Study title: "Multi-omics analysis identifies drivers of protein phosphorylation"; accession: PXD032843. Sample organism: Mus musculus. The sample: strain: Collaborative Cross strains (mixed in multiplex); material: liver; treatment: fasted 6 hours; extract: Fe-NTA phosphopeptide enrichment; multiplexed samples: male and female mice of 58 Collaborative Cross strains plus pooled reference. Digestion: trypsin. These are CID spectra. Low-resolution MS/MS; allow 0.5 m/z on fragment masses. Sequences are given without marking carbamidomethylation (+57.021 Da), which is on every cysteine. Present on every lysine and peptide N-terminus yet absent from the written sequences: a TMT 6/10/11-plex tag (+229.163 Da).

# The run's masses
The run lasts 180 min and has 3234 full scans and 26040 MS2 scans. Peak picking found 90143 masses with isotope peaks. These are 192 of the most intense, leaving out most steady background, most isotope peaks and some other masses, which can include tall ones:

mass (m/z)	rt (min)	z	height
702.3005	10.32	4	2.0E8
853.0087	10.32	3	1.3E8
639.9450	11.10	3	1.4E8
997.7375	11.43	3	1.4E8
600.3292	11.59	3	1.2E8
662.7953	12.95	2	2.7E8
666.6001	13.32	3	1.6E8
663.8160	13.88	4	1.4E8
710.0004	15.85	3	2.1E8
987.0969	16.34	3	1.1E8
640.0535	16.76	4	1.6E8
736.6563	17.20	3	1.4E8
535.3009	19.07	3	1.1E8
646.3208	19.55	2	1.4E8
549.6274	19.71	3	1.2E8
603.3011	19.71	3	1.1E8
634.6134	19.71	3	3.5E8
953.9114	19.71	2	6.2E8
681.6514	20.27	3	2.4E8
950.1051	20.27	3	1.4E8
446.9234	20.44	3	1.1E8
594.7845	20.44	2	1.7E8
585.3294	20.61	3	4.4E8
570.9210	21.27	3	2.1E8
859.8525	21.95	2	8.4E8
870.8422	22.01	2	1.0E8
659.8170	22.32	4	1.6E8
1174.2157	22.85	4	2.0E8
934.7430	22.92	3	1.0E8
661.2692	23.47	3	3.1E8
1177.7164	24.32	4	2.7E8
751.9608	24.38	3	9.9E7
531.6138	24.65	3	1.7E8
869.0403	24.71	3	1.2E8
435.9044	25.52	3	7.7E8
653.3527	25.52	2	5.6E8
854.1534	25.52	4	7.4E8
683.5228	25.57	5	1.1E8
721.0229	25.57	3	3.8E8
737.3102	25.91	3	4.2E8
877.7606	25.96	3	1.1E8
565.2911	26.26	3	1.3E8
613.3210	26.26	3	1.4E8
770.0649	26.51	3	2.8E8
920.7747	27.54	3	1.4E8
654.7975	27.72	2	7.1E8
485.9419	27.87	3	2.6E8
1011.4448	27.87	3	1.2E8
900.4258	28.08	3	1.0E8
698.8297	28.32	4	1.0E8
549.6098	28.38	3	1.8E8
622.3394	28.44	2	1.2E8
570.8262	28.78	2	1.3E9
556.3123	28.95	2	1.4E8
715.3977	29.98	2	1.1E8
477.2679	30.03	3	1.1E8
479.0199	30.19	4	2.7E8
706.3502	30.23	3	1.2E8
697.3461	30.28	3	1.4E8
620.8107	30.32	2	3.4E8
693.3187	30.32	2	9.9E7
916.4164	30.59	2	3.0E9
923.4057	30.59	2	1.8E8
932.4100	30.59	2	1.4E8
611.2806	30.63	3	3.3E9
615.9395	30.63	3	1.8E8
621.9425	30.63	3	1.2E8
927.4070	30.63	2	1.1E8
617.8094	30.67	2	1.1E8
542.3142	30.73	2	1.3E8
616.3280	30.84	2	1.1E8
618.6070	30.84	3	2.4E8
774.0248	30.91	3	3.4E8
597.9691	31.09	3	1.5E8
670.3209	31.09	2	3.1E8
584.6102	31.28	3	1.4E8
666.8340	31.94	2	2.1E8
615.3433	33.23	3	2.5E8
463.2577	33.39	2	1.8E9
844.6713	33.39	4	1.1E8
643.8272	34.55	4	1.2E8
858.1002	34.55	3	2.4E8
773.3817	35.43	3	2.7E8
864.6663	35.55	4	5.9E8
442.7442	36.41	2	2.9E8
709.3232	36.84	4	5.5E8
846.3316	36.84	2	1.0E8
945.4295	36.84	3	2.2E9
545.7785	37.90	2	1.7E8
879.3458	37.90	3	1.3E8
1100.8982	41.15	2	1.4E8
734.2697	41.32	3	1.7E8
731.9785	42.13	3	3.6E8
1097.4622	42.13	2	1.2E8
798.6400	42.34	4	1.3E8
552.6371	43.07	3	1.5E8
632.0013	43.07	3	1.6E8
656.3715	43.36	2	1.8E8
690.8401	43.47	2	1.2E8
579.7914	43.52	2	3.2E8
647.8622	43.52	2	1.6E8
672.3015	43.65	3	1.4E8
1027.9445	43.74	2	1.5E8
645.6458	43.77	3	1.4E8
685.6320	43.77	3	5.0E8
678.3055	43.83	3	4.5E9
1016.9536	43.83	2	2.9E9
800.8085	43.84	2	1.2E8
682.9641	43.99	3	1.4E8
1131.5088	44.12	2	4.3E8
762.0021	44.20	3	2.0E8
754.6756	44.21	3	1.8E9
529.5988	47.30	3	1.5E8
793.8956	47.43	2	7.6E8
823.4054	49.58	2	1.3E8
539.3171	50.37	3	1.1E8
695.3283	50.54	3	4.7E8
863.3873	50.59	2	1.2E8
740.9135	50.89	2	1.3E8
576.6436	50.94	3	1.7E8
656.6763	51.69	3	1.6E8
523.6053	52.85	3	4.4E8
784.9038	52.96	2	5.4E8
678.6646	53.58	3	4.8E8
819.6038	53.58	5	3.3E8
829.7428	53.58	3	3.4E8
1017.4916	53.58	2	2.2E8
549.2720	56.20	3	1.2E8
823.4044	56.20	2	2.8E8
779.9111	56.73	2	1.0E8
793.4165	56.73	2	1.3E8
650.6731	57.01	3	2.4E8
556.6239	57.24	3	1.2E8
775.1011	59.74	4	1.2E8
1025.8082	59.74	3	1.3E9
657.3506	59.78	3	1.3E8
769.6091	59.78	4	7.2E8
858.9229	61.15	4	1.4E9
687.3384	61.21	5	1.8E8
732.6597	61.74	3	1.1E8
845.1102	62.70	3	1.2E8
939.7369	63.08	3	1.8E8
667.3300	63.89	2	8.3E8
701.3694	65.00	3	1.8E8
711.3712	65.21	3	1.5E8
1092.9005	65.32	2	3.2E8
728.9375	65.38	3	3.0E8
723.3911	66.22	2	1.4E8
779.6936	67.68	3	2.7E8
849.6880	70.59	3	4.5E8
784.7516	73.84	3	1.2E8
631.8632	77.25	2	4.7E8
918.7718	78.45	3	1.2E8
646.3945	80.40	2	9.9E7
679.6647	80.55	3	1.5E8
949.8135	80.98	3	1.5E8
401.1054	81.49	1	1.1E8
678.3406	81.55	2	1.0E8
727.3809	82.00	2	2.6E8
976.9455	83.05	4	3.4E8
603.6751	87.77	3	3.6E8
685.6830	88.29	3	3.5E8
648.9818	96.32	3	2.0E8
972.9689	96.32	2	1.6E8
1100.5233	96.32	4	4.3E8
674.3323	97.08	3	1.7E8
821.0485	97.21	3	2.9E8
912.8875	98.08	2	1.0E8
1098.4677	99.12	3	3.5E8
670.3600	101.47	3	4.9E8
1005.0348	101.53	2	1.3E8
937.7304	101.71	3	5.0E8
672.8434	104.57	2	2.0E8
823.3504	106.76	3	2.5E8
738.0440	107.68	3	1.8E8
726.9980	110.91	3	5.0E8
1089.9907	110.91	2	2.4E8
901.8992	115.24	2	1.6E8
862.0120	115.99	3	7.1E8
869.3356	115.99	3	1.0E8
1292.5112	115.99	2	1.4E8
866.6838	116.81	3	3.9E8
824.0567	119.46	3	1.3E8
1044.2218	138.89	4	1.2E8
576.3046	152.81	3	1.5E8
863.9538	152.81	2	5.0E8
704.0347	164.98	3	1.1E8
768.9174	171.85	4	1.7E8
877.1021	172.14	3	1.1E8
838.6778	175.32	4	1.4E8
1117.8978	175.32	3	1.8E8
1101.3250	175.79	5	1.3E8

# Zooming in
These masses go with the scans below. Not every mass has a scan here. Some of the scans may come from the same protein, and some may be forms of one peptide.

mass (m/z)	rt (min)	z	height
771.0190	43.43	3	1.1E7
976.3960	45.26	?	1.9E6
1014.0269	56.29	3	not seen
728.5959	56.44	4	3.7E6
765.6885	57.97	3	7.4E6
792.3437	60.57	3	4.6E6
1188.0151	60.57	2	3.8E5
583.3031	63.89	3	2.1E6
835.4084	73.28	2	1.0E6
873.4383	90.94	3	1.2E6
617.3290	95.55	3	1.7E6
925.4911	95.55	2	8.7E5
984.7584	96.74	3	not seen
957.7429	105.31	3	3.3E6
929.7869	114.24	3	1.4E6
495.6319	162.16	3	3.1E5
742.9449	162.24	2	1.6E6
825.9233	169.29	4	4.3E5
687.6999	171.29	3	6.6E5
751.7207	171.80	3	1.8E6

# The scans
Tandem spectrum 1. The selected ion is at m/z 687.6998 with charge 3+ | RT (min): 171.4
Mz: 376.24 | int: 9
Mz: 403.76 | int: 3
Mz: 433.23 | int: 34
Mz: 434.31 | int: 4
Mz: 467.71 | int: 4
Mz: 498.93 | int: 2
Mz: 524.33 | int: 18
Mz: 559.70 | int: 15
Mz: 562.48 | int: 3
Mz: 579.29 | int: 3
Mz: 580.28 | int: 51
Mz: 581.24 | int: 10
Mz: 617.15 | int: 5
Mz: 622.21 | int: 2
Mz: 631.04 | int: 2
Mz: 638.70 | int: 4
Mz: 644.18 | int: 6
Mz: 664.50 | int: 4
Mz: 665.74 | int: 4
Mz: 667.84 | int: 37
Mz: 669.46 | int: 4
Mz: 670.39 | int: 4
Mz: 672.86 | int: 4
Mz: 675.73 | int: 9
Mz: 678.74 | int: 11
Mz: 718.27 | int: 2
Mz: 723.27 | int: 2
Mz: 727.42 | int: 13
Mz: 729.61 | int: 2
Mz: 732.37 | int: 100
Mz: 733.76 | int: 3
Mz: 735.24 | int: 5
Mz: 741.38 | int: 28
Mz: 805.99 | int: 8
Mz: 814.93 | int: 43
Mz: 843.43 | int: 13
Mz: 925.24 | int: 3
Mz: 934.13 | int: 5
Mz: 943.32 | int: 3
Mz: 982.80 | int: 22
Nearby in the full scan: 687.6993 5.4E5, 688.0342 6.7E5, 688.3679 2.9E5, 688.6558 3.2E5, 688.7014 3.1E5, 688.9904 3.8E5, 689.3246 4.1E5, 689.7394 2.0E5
Matched peaks:
376.24,y1 +K
433.23,y2 +G
580.28,y3 +F
727.42,y4 +F
735.24,b5
467.71,b7^2 +AQ
524.33,b8^2 +L
559.70,b9^2 +A
667.84,b11^2 +DT
741.38,b12^2 +F
814.93,b13^2 +F
843.43,b14^2 +G
732.37,b12-H2O^2
805.99,b13-H2O^2
434.31,y2 iso1
581.24,y3 iso1
Best candidate: VS(+79.97)PAAAQLADTFFGK
Assignment confidence: 0.99
Source protein: Histone-lysine N-methyltransferase 2D (Kmt2d, Q6PDK2)

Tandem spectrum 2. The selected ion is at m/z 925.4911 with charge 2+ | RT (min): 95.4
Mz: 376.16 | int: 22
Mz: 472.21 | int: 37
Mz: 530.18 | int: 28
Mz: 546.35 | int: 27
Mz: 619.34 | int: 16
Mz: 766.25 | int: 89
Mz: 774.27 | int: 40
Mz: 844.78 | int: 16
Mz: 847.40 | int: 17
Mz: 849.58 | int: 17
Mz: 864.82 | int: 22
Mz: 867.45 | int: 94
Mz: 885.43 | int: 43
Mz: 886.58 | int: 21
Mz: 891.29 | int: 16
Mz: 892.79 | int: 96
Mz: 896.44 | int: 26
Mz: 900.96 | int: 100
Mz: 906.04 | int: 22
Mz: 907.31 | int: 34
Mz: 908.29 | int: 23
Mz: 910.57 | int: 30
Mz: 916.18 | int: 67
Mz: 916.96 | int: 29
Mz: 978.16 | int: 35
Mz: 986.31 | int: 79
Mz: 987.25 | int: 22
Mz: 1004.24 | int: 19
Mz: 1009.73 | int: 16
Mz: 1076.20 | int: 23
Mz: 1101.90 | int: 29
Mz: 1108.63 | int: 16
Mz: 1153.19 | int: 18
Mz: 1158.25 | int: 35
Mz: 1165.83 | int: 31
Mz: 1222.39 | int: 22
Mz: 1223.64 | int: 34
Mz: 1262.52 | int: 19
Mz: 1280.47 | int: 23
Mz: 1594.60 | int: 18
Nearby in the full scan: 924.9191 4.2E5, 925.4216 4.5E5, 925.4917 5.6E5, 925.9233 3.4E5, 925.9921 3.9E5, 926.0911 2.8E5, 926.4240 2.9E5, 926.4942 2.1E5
Matched peaks:
376.16,y1 +K
546.35,y3 +LG
774.27,y5 +VE
986.31,y7 +PD
1153.19,y8 +S(+79.97)
472.21,b2 +LE
1076.20,b8
1223.64,y10-H3PO4
1280.47,y11-H3PO4
766.25,b6-H3PO4
916.18,p-H2O^2
987.25,y7 iso1
Best candidate: LEGPAS(+79.97)PDVELGK
Assignment confidence: 0.99
Source protein: Histone-lysine N-methyltransferase 2D (Kmt2d, Q6PDK2)

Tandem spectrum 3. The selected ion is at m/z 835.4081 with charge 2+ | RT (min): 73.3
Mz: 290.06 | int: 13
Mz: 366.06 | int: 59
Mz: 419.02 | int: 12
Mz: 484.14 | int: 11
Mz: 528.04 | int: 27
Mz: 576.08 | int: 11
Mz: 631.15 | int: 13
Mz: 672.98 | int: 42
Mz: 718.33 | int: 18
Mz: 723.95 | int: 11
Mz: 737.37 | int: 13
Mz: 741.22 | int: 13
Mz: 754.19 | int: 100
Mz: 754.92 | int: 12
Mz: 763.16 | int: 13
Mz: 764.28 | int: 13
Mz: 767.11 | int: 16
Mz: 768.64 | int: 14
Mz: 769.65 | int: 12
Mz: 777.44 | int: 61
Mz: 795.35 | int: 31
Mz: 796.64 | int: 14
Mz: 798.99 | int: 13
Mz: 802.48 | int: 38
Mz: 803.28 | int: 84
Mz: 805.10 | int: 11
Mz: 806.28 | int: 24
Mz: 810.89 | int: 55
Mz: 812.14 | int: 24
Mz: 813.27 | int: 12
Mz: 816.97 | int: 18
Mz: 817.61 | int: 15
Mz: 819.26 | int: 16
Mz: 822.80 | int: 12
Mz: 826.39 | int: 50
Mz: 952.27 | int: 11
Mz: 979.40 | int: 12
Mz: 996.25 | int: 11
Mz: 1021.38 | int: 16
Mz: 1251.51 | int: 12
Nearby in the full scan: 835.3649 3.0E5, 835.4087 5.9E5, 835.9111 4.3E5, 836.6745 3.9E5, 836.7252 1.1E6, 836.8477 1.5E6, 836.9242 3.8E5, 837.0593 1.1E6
Matched peaks:
419.02,y3 +M(+15.99)PR
631.15,y5 +PD
718.33,y6 +S
952.27,b6
1251.51,b9 +SPD
1021.38,b7-H2O
826.39,p-H2O^2
Best candidate: S(+79.97)TELVLSPDM(+15.99)PR
Assignment confidence: 0.65
Lower-ranked matches: ST(+79.97)ELVLSPDM(+15.99)PR, 0.20
These differ only in where the modification sits.
Source protein: RB1-inducible coiled-coil protein 1 (Rb1cc1, Q9ESK9)

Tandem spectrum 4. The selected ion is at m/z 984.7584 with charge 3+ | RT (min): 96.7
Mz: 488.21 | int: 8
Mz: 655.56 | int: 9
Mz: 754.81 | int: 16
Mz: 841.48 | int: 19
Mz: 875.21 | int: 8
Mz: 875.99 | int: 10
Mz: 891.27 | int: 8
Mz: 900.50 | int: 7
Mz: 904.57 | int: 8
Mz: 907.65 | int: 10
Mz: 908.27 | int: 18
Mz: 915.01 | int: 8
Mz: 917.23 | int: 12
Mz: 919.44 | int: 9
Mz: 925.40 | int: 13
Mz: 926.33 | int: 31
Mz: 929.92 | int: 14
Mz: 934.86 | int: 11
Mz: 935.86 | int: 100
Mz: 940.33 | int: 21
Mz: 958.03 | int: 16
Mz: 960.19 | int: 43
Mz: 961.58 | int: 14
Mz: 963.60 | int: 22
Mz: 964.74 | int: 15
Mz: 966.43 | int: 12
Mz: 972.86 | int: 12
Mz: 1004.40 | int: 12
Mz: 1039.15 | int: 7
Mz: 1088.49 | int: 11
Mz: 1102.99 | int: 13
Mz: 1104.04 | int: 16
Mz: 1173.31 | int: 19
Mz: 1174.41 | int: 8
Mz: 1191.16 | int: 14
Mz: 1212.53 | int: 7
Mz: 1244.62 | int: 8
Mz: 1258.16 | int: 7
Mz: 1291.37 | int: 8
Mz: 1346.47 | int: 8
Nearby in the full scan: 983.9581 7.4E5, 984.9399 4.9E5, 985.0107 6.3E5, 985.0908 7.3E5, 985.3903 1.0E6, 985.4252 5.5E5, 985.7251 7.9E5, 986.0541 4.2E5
Matched peaks:
875.21,y7
1004.40,y8 +E
1346.47,y11 +NEV
488.21,b2 +EE
1173.31,b9
655.56,b10^2 +H
925.40,b14^2
1039.15,b16^2 +VE
1104.04,b17^2 +E
841.48,y14-H3PO4^2
754.81,b12-H3PO4^2
926.33,b15-H3PO4^2
1291.37,b21-H3PO4^2
1174.41,b9 iso1
Best candidate: EEPQGCAGDHS(+79.97)ENEVEEMVIEVR
Assignment confidence: 0.90
Source protein: Speckle targeted PIP5K1A-regulated poly(A) polymerase (Tut1, Q8R3F9)

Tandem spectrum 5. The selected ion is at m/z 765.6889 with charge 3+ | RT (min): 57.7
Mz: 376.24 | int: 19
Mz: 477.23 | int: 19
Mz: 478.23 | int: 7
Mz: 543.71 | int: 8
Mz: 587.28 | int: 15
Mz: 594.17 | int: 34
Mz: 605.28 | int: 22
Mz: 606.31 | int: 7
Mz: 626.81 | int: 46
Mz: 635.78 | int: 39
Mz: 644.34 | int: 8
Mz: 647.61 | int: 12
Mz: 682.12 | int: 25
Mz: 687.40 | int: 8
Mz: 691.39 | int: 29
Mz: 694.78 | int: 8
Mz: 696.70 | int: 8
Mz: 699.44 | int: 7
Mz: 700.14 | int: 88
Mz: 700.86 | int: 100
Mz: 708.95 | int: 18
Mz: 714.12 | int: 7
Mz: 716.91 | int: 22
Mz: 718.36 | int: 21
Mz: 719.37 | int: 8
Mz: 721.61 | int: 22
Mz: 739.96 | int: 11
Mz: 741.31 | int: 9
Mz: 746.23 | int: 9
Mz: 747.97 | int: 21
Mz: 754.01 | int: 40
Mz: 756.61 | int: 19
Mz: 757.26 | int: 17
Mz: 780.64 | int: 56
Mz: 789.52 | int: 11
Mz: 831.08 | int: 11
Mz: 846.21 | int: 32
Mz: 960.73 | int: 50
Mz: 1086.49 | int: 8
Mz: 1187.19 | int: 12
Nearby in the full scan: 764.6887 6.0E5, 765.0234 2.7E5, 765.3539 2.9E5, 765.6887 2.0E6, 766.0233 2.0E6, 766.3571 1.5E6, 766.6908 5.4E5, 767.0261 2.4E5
Matched peaks:
376.24,y1 +K
477.23,y2 +T
605.28,y3 +Q
718.36,y4 +I
747.97,y12^2
696.70,b11^2
739.96,b12^2 +S
789.52,b13^2 +V
846.21,b14^2 +I
960.73,b16^2 +QT
587.28,y3-H2O
647.61,b11-H3PO4^2
687.40,b11-H2O^2
478.23,y2 iso1
606.31,y3 iso1
Best candidate: DS(+79.97)GTMGSDSDESVIQTK
Assignment confidence: 0.35
Lower-ranked matches: DSGTMGS(+79.97)DSDESVIQTK, 0.15; DSGT(+79.97)MGSDSDESVIQTK, 0.15; DSGTMGSDSDES(+79.97)VIQTK, 0.10
These differ only in where the modification sits.
Source protein: Interferon-induced helicase C domain-containing protein 1 (Ifih1, D2CGM5), if the peptide is right

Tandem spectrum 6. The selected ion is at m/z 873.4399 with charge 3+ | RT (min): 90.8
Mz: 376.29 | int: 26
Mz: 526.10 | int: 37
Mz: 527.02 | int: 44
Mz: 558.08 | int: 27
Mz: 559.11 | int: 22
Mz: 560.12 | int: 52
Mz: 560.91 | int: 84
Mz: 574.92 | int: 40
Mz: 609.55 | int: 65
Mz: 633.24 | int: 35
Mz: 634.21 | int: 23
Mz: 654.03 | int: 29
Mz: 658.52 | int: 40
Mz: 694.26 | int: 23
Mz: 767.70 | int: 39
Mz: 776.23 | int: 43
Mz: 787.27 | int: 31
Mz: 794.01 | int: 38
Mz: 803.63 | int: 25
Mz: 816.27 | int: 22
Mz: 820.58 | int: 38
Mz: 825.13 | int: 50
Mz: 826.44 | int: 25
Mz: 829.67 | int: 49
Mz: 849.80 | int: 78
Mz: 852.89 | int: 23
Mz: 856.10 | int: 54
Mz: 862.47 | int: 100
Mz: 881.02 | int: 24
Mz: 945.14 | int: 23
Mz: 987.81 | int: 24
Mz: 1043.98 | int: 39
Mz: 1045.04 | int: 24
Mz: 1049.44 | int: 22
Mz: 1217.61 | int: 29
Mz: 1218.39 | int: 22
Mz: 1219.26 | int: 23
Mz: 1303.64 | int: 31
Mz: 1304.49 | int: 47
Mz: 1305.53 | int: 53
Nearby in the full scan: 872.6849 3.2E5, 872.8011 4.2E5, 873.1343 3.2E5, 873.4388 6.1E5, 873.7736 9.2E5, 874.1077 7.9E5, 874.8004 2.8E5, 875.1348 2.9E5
Matched peaks:
633.24,y5
658.52,y11^2
694.26,y12^2 +A
849.80,y15^2 +QAL
1303.64,b11
1217.61,y11-H3PO4
558.08,b3 or y16-H3PO4^3
Best candidate: AQEPPPAQALAPS(+79.97)PPSHPDVFR
Assignment confidence: 0.75
Lower-ranked matches: AQEPPPAQALAPSPPS(+79.97)HPDVFR, 0.15
These differ only in where the modification sits.
Source protein: Histone-lysine N-methyltransferase 2D (Kmt2d, Q6PDK2)

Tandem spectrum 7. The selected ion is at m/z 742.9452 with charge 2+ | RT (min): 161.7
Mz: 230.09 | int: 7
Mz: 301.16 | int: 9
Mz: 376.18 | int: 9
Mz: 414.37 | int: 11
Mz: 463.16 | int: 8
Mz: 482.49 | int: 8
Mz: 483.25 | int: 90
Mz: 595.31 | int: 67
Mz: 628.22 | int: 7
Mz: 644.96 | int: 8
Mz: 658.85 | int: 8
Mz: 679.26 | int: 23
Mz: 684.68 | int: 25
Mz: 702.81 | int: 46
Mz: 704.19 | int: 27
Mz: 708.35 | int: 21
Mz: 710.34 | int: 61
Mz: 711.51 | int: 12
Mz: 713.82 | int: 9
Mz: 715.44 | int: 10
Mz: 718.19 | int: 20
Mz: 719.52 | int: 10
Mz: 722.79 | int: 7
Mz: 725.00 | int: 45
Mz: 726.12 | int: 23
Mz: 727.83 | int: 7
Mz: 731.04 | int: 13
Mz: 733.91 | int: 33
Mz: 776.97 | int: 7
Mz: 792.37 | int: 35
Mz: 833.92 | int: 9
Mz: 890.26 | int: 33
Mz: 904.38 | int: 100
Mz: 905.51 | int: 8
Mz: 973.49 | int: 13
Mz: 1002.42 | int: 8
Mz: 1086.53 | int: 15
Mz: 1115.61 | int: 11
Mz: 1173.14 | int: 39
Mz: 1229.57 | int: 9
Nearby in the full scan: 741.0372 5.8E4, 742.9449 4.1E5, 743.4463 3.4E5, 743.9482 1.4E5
Matched peaks:
595.31,y5
708.35,y6 +I
904.38,y8 +PV
301.16,b1 +A
414.37,b2 +L
890.26,b6
973.49,y9-H3PO4
1086.53,y10-H3PO4
483.25,b3-H3PO4
679.26,b5-H3PO4
792.37,b6-H3PO4
1002.42,b8-H3PO4
1115.61,b9-H3PO4
733.91,p-H2O^2
905.51,y8 iso1
Best candidate: ALS(+79.97)PVIPIIPR
Assignment confidence: 0.99
Source protein: Histone-lysine N-methyltransferase 2D (Kmt2d, Q6PDK2)

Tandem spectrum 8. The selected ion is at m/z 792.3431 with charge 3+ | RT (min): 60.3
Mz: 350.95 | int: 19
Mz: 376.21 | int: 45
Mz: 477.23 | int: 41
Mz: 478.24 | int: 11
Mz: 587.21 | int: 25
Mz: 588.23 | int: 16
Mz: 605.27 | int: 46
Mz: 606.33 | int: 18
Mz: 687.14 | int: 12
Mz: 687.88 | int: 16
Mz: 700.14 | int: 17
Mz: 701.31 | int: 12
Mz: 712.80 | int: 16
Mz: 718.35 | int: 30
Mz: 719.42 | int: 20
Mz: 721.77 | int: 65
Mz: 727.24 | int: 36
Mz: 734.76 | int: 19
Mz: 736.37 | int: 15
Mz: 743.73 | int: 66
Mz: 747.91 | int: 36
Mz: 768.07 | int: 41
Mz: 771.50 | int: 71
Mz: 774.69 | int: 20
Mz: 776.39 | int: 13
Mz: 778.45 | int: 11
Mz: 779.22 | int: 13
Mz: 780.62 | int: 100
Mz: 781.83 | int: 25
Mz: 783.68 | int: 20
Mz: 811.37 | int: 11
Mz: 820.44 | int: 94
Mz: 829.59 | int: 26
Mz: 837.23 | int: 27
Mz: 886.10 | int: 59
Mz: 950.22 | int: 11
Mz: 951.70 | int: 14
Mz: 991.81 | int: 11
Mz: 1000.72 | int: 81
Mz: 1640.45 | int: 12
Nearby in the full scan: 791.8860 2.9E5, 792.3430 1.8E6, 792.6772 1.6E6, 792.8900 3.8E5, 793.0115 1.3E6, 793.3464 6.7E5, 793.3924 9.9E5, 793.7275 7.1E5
Matched peaks:
376.21,y1 +K
477.23,y2 +T
605.27,y3 +Q
718.35,y4 +I
736.37,b11^2
829.59,b13^2 +SV
886.10,b14^2 +I
950.22,b15^2 +Q
1000.72,b16^2 +T
587.21,y3-H2O
687.14,b11-H3PO4^2
727.24,b11-H2O^2
780.62,b13-H3PO4^2
820.44,b13-H2O^2
837.23,b14-H3PO4^2
951.70,b16-H3PO4^2
991.81,b16-H2O^2 or b16-NH3^2
478.24,y2 iso1
606.33,y3 iso1
Best candidate: DSGTMGS(+79.97)DS(+79.97)DESVIQTK
Assignment confidence: 0.35
Lower-ranked matches: DS(+79.97)GT(+79.97)MGSDSDESVIQTK, 0.15; DSGTMGS(+79.97)DSDES(+79.97)VIQTK, 0.10; DSGTMGSDS(+79.97)DES(+79.97)VIQTK, 0.05
These differ only in where the modification sits.
Source protein: Interferon-induced helicase C domain-containing protein 1 (Ifih1, D2CGM5), if the peptide is right

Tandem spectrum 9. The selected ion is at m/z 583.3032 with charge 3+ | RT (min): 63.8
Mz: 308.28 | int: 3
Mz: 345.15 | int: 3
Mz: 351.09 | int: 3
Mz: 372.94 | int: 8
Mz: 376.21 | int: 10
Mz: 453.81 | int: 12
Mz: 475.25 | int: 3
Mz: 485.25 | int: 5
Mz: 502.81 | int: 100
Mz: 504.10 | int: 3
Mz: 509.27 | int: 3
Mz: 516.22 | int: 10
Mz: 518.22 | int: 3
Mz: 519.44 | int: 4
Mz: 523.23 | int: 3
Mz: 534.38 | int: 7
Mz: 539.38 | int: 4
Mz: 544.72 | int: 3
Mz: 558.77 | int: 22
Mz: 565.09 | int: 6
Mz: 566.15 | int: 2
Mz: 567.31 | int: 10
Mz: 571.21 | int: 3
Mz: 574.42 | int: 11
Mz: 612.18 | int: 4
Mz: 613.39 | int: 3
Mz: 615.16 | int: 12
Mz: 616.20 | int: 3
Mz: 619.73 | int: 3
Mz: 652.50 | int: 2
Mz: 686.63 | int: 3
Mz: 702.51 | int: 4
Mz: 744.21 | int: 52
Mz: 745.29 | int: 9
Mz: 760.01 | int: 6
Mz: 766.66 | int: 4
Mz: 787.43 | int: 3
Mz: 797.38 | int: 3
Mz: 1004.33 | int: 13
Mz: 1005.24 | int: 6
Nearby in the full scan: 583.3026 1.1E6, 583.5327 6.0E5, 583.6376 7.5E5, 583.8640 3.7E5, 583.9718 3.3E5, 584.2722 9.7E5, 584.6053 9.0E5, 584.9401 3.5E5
Matched peaks:
345.15,y3 +GLR
612.18,y6 +PGL
1004.33,y9 +PQS(+79.97)
502.81,y9^2
567.31,y10^2 +E
516.22,b3 +ASQ
615.16,b4 +V
744.21,b5 +E
485.25,b7^2 +PQ
787.43,b13^2
518.22,y10-H3PO4^2
453.81,y9-H3PO4^2 or y8^2
616.20,b4 iso1
745.29,b5 iso1
1005.24,y9 iso1
Best candidate: ASQVEPQS(+79.97)PGLGLR
Assignment confidence: 0.90
Source protein: Histone-lysine N-methyltransferase 2D (Kmt2d, Q6PDK2)

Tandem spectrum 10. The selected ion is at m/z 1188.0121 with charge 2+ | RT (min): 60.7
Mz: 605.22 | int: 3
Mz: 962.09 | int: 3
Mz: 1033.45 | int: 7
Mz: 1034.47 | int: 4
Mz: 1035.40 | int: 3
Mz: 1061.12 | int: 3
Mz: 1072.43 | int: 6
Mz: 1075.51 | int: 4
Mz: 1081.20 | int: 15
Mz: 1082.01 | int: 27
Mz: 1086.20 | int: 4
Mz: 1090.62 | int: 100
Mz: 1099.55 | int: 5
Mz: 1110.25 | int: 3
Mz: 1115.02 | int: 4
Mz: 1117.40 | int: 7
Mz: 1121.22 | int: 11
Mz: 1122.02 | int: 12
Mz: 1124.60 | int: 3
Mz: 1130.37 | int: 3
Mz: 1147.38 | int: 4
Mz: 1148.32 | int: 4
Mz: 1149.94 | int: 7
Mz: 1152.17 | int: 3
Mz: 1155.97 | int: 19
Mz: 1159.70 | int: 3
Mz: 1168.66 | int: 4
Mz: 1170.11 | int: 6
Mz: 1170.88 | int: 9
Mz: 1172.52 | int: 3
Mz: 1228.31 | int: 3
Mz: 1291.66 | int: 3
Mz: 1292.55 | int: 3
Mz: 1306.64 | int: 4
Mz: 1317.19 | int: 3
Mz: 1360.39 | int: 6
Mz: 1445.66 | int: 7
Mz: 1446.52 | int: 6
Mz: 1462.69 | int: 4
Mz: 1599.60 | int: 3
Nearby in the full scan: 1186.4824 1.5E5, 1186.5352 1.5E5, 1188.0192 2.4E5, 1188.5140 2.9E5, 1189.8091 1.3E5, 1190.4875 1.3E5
Matched peaks:
605.22,y3 +QTK
1147.38,b9
1148.32,b9 iso1
Best candidate: DSGTMGS(+79.97)DSDES(+79.97)VIQTK
Assignment confidence: 0.10
Lower-ranked matches: DSGTMGS(+79.97)DS(+79.97)DESVIQTK, 0.10; DS(+79.97)GTMGSDSDES(+79.97)VIQTK, 0.05; DS(+79.97)GTMGSDS(+79.97)DESVIQTK, 0.05
These differ only in where the modification sits.
Source protein: Interferon-induced helicase C domain-containing protein 1 (Ifih1, D2CGM5), if the peptide is right

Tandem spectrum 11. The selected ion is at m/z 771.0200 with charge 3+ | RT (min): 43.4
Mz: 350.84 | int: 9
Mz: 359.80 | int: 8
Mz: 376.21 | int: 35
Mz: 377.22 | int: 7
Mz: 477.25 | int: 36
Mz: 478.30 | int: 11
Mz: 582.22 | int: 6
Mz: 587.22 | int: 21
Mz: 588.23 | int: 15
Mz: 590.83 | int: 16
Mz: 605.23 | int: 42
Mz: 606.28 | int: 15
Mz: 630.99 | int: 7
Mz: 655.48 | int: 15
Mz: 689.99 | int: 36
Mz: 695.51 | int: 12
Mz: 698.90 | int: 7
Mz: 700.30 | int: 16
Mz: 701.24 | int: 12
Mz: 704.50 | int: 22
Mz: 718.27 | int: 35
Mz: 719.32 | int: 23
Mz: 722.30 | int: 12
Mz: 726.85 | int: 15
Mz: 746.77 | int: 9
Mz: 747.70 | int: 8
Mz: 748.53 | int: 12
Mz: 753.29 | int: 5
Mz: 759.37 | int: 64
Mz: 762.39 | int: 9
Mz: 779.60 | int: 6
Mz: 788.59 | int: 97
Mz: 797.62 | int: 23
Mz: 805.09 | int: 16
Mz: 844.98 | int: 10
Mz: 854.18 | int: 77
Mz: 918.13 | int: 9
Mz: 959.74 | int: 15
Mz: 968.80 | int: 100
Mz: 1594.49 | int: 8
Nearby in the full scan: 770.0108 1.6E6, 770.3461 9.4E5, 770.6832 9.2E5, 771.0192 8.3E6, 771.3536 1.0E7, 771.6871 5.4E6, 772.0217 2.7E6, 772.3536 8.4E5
Matched peaks:
376.21,y1 +K
477.25,y2 +T
605.23,y3 +Q
718.27,y4 +I
359.80,y4^2
759.37,y11^2
582.22,b9^2
704.50,b11^2 +DE
797.62,b13^2 +SV
854.18,b14^2 +I
918.13,b15^2 +Q
968.80,b16^2 +T
587.22,y3-H2O
700.30,y4-H2O
779.60,y12-NH3^2
590.83,b10-H3PO4^2
655.48,b11-H3PO4^2
698.90,b12-H3PO4^2
748.53,b13-H3PO4^2
788.59,b13-H2O^2
805.09,b14-H3PO4^2
844.98,b14-H2O^2
959.74,b16-H2O^2 or b16-NH3^2
377.22,y1 iso1
478.30,y2 iso1
606.28,y3 iso1
Best candidate: DSGTM(+15.99)GS(+79.97)DSDESVIQTK
Assignment confidence: 0.45
Lower-ranked matches: DSGTM(+15.99)GSDS(+79.97)DESVIQTK, 0.35; DS(+79.97)GTM(+15.99)GSDSDESVIQTK, 0.05
These differ only in where the modification sits.
Source protein: Interferon-induced helicase C domain-containing protein 1 (Ifih1, D2CGM5)

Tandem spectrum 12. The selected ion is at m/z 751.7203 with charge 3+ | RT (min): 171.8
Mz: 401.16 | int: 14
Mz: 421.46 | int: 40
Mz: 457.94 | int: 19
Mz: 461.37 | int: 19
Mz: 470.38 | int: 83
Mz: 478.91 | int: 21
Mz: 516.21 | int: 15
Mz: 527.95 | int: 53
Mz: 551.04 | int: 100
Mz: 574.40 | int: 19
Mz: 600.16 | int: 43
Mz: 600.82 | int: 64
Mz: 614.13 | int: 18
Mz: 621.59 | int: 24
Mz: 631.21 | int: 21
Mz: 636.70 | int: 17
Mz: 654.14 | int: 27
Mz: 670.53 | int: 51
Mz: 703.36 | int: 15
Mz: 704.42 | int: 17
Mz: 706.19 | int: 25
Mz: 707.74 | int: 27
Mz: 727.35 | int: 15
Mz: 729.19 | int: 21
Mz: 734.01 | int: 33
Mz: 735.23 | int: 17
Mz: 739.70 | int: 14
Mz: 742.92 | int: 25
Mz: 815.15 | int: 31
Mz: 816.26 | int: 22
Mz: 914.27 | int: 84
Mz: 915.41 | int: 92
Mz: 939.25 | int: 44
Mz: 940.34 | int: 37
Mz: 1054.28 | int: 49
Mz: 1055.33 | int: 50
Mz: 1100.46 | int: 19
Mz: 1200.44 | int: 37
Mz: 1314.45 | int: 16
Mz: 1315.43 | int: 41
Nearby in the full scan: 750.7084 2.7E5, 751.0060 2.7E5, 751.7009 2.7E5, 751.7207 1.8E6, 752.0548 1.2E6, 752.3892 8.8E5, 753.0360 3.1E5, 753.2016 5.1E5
Matched peaks:
614.13,y3 +GT(+79.97)K
729.19,y4 +D
939.25,y6 +PL
470.38,y6^2
1054.28,y7 +D
527.95,y7^2
670.53,y9^2 +WV
815.15,b5
914.27,b6 +V
1100.46,b7 +W
551.04,b7^2
600.82,b8^2 +V
1314.45,b9 +D
706.19,b10^2 +P
516.21,y3-H3PO4
631.21,y4-H3PO4
478.91,y7-H3PO4^2
421.46,y5^2 or y6-H3PO4^2
Best candidate: EEDLVVWVDPLDGT(+79.97)K
Assignment confidence: 0.99
Source protein: 3'(2'),5'-bisphosphate nucleotidase 1 (Bpnt1, Q9Z0S1)

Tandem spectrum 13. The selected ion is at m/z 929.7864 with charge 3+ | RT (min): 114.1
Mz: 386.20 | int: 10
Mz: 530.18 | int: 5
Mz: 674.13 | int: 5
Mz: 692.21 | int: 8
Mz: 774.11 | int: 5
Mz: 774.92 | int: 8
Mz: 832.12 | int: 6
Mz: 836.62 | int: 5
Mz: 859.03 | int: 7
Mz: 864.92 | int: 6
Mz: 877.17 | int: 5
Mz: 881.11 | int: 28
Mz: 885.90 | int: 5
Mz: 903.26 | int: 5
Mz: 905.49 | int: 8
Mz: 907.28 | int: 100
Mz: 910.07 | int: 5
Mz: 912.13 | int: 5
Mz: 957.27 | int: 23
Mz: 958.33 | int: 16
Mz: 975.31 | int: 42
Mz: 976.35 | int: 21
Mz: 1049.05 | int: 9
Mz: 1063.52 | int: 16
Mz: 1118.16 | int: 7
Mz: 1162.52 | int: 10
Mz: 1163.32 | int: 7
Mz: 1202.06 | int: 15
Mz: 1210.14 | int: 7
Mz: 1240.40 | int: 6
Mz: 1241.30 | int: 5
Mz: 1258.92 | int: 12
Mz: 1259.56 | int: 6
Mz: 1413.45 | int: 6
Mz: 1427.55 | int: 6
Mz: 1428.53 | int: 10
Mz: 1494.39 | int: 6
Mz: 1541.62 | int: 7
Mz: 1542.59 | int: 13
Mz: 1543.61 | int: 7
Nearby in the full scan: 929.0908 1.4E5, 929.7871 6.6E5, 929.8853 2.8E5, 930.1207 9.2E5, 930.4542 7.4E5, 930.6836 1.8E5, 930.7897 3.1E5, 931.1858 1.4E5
Matched peaks:
386.20,y3 +NPR
774.11,y14^2
907.28,y17^2 +PPA
692.21,b4
975.31,b7 +PSV
1240.40,b10 +PPA
1202.06,b21^2
1258.92,b22^2 +N
674.13,b4-H2O
877.17,b7-H3PO4
957.27,b7-H2O
905.49,b16-H2O^2
958.33,b7-H2O iso1
976.35,b7 iso1
1241.30,b10 iso1
Best candidate: S(+79.97)PPTPSVPPAPCTASATCSLLNPR
Assignment confidence: 0.70
Lower-ranked matches: SPPT(+79.97)PSVPPAPCTASATCSLLNPR, 0.20
These differ only in where the modification sits.
Source protein: Polynucleotide 5'-hydroxyl-kinase NOL9 (Nol9, Q3TZX8)

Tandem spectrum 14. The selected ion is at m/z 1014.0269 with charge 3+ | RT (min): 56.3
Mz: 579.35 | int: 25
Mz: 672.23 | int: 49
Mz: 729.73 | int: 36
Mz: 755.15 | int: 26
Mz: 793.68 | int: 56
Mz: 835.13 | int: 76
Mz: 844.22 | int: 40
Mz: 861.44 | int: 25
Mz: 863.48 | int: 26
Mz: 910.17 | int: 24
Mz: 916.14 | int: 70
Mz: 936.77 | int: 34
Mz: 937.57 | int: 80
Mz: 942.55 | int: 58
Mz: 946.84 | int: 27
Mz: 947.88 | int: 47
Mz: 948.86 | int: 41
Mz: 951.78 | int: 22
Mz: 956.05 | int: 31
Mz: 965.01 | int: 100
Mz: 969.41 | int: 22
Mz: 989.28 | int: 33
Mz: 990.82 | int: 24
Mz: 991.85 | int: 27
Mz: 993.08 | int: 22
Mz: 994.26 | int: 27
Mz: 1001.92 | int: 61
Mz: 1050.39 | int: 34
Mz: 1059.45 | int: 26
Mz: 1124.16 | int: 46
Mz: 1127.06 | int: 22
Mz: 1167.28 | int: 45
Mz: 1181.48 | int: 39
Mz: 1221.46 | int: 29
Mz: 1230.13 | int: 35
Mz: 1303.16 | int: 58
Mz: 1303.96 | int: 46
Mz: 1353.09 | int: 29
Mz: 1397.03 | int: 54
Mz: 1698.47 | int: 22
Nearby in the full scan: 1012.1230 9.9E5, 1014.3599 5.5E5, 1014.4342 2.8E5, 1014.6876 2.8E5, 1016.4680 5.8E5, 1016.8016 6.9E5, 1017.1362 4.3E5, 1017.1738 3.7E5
Matched peaks:
1167.28,y9
672.23,b9^2
729.73,b10^2 +D
793.68,b11^2 +Q
844.22,b12^2 +T
937.57,b14^2 +GE
1124.16,b17^2 +DEE
1181.48,b18^2 +D
1050.39,b16-H2O^2
1230.13,b19-H2O^2
579.35,b3 or b7^2
1059.45,b16^2 or b7-H3PO4
Best candidate: VIHS(+79.97)S(+79.97)DEGEDQTGEDEEDDEWDD
Assignment confidence: 0.90
Source protein: Actin nucleation-promoting factor WAS (Was, P70315)

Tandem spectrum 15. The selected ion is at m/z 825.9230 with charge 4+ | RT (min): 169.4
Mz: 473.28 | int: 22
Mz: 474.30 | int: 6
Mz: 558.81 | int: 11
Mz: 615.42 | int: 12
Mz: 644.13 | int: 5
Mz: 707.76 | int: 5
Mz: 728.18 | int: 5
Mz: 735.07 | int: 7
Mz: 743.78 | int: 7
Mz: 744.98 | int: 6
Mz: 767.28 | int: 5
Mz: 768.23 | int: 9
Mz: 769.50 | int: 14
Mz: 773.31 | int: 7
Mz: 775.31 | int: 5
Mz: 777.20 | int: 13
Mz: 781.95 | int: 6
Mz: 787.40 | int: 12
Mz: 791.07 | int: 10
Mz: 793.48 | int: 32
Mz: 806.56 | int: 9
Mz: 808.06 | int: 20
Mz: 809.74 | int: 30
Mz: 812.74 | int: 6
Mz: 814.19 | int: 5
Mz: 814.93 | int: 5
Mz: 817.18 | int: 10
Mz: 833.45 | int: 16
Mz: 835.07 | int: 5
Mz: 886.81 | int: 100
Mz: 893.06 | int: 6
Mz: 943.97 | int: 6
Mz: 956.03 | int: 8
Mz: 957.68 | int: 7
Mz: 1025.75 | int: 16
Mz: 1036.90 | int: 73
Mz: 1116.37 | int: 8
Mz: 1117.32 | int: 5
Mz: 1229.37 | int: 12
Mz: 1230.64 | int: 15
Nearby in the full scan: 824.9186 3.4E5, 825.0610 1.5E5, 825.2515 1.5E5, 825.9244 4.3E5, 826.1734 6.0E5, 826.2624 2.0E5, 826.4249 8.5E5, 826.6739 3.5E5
Matched peaks:
473.28,y2 +PK
1036.90,y17^2
833.45,b5
1229.37,b9
768.23,y5-H2O
812.74,b14-H3PO4^2
558.81,y8^2 or b8^2
1116.37,b8 or y8
474.30,y2 iso1
Best candidate: LS(+79.97)PPEPGEIPIDAPDALYVACQGQPK
Assignment confidence: 0.60
Source protein: Histone-lysine N-methyltransferase 2D (Kmt2d, Q6PDK2), if the peptide is right

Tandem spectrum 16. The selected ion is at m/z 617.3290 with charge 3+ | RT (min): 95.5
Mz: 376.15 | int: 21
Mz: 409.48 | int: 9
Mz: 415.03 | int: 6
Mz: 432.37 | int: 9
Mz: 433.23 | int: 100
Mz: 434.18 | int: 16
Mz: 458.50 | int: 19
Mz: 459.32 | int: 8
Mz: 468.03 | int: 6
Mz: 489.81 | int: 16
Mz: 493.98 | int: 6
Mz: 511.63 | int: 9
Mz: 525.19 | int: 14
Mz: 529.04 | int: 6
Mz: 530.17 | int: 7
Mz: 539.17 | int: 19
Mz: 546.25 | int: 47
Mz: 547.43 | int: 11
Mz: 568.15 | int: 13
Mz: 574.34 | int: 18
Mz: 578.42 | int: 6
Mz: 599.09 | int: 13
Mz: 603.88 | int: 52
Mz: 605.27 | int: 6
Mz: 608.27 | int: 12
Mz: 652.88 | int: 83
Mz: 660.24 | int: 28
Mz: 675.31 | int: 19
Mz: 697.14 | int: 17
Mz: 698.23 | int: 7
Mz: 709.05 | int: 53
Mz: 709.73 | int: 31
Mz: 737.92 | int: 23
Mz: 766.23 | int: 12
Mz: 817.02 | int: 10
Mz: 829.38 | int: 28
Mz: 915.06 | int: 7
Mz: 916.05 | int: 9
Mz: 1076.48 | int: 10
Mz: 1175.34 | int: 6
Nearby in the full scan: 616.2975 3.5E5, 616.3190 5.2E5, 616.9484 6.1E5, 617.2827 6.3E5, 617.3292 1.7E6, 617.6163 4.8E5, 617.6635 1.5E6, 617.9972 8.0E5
Same neutral mass as scan 2, in a different charge state and at about the same time. Recurring here: scan 2's b8, y1 and y3.
Matched peaks:
376.15,y1 +K
433.23,y2 +G
546.25,y3 +L
675.31,y4 +E
493.98,y7^2 +PDV
1076.48,b8
1175.34,b9 +V
652.88,b10^2 +E
709.05,b11^2 +L
737.92,b12^2 +G
568.15,y8-H2O^2
608.27,b4-H2O
766.23,b6-H3PO4
432.37,b7-H3PO4^2
489.81,b8-H3PO4^2
660.24,b11-H3PO4^2
539.17,b9-H3PO4^2 or b8^2
603.88,b10-H3PO4^2 or y9-H2O^2
434.18,y2 iso1
547.43,y3 iso1
Best candidate: LEGPAS(+79.97)PDVELGK
Assignment confidence: 0.99
Source protein: Histone-lysine N-methyltransferase 2D (Kmt2d, Q6PDK2)

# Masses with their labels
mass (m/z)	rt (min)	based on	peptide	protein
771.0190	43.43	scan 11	DSGTM(+15.99)GS(+79.97)DSDESVIQTK (site uncertain)	Ifih1
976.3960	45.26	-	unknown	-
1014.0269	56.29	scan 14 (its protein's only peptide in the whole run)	VIHS(+79.97)S(+79.97)DEGEDQTGEDEEDDEWDD	Was (rests on one peptide)
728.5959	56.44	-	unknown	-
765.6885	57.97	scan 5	DS(+79.97)GTMGSDSDESVIQTK (only a guess)	Ifih1, if the peptide is right
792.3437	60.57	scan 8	DSGTMGS(+79.97)DS(+79.97)DESVIQTK (only a guess)	Ifih1, if the peptide is right
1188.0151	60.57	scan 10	DSGTMGS(+79.97)DSDES(+79.97)VIQTK (only a guess)	Ifih1, if the peptide is right
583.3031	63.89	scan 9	ASQVEPQS(+79.97)PGLGLR	Kmt2d
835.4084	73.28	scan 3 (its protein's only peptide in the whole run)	S(+79.97)TELVLSPDM(+15.99)PR (site uncertain)	Rb1cc1 (rests on one peptide)
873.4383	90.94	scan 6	AQEPPPAQALAPS(+79.97)PPSHPDVFR (site uncertain)	Kmt2d
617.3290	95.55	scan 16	LEGPAS(+79.97)PDVELGK	Kmt2d
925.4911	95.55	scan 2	LEGPAS(+79.97)PDVELGK	Kmt2d
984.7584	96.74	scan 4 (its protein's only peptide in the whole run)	EEPQGCAGDHS(+79.97)ENEVEEMVIEVR	Tut1 (rests on one peptide)
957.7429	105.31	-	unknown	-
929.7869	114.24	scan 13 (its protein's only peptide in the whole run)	S(+79.97)PPTPSVPPAPCTASATCSLLNPR (site uncertain)	Nol9 (rests on one peptide)
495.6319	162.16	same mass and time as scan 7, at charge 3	ALS(+79.97)PVIPIIPR	Kmt2d
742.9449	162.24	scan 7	ALS(+79.97)PVIPIIPR	Kmt2d
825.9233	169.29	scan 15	LS(+79.97)PPEPGEIPIDAPDALYVACQGQPK (uncertain)	Kmt2d, if the peptide is right
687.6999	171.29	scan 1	VS(+79.97)PAAAQLADTFFGK	Kmt2d
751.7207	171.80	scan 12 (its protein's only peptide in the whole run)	EEDLVVWVDPLDGT(+79.97)K	Bpnt1 (rests on one peptide)

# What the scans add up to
- Scans 1, 2, 6, 7, 9 and 16: 5 peptides of Histone-lysine N-methyltransferase 2D (Kmt2d, Q6PDK2). These scans cover residues 1622-1634, 2292-2327, 4409-4423 and 4787-4797 of its 5588 residues. Scan 15 may belong here too.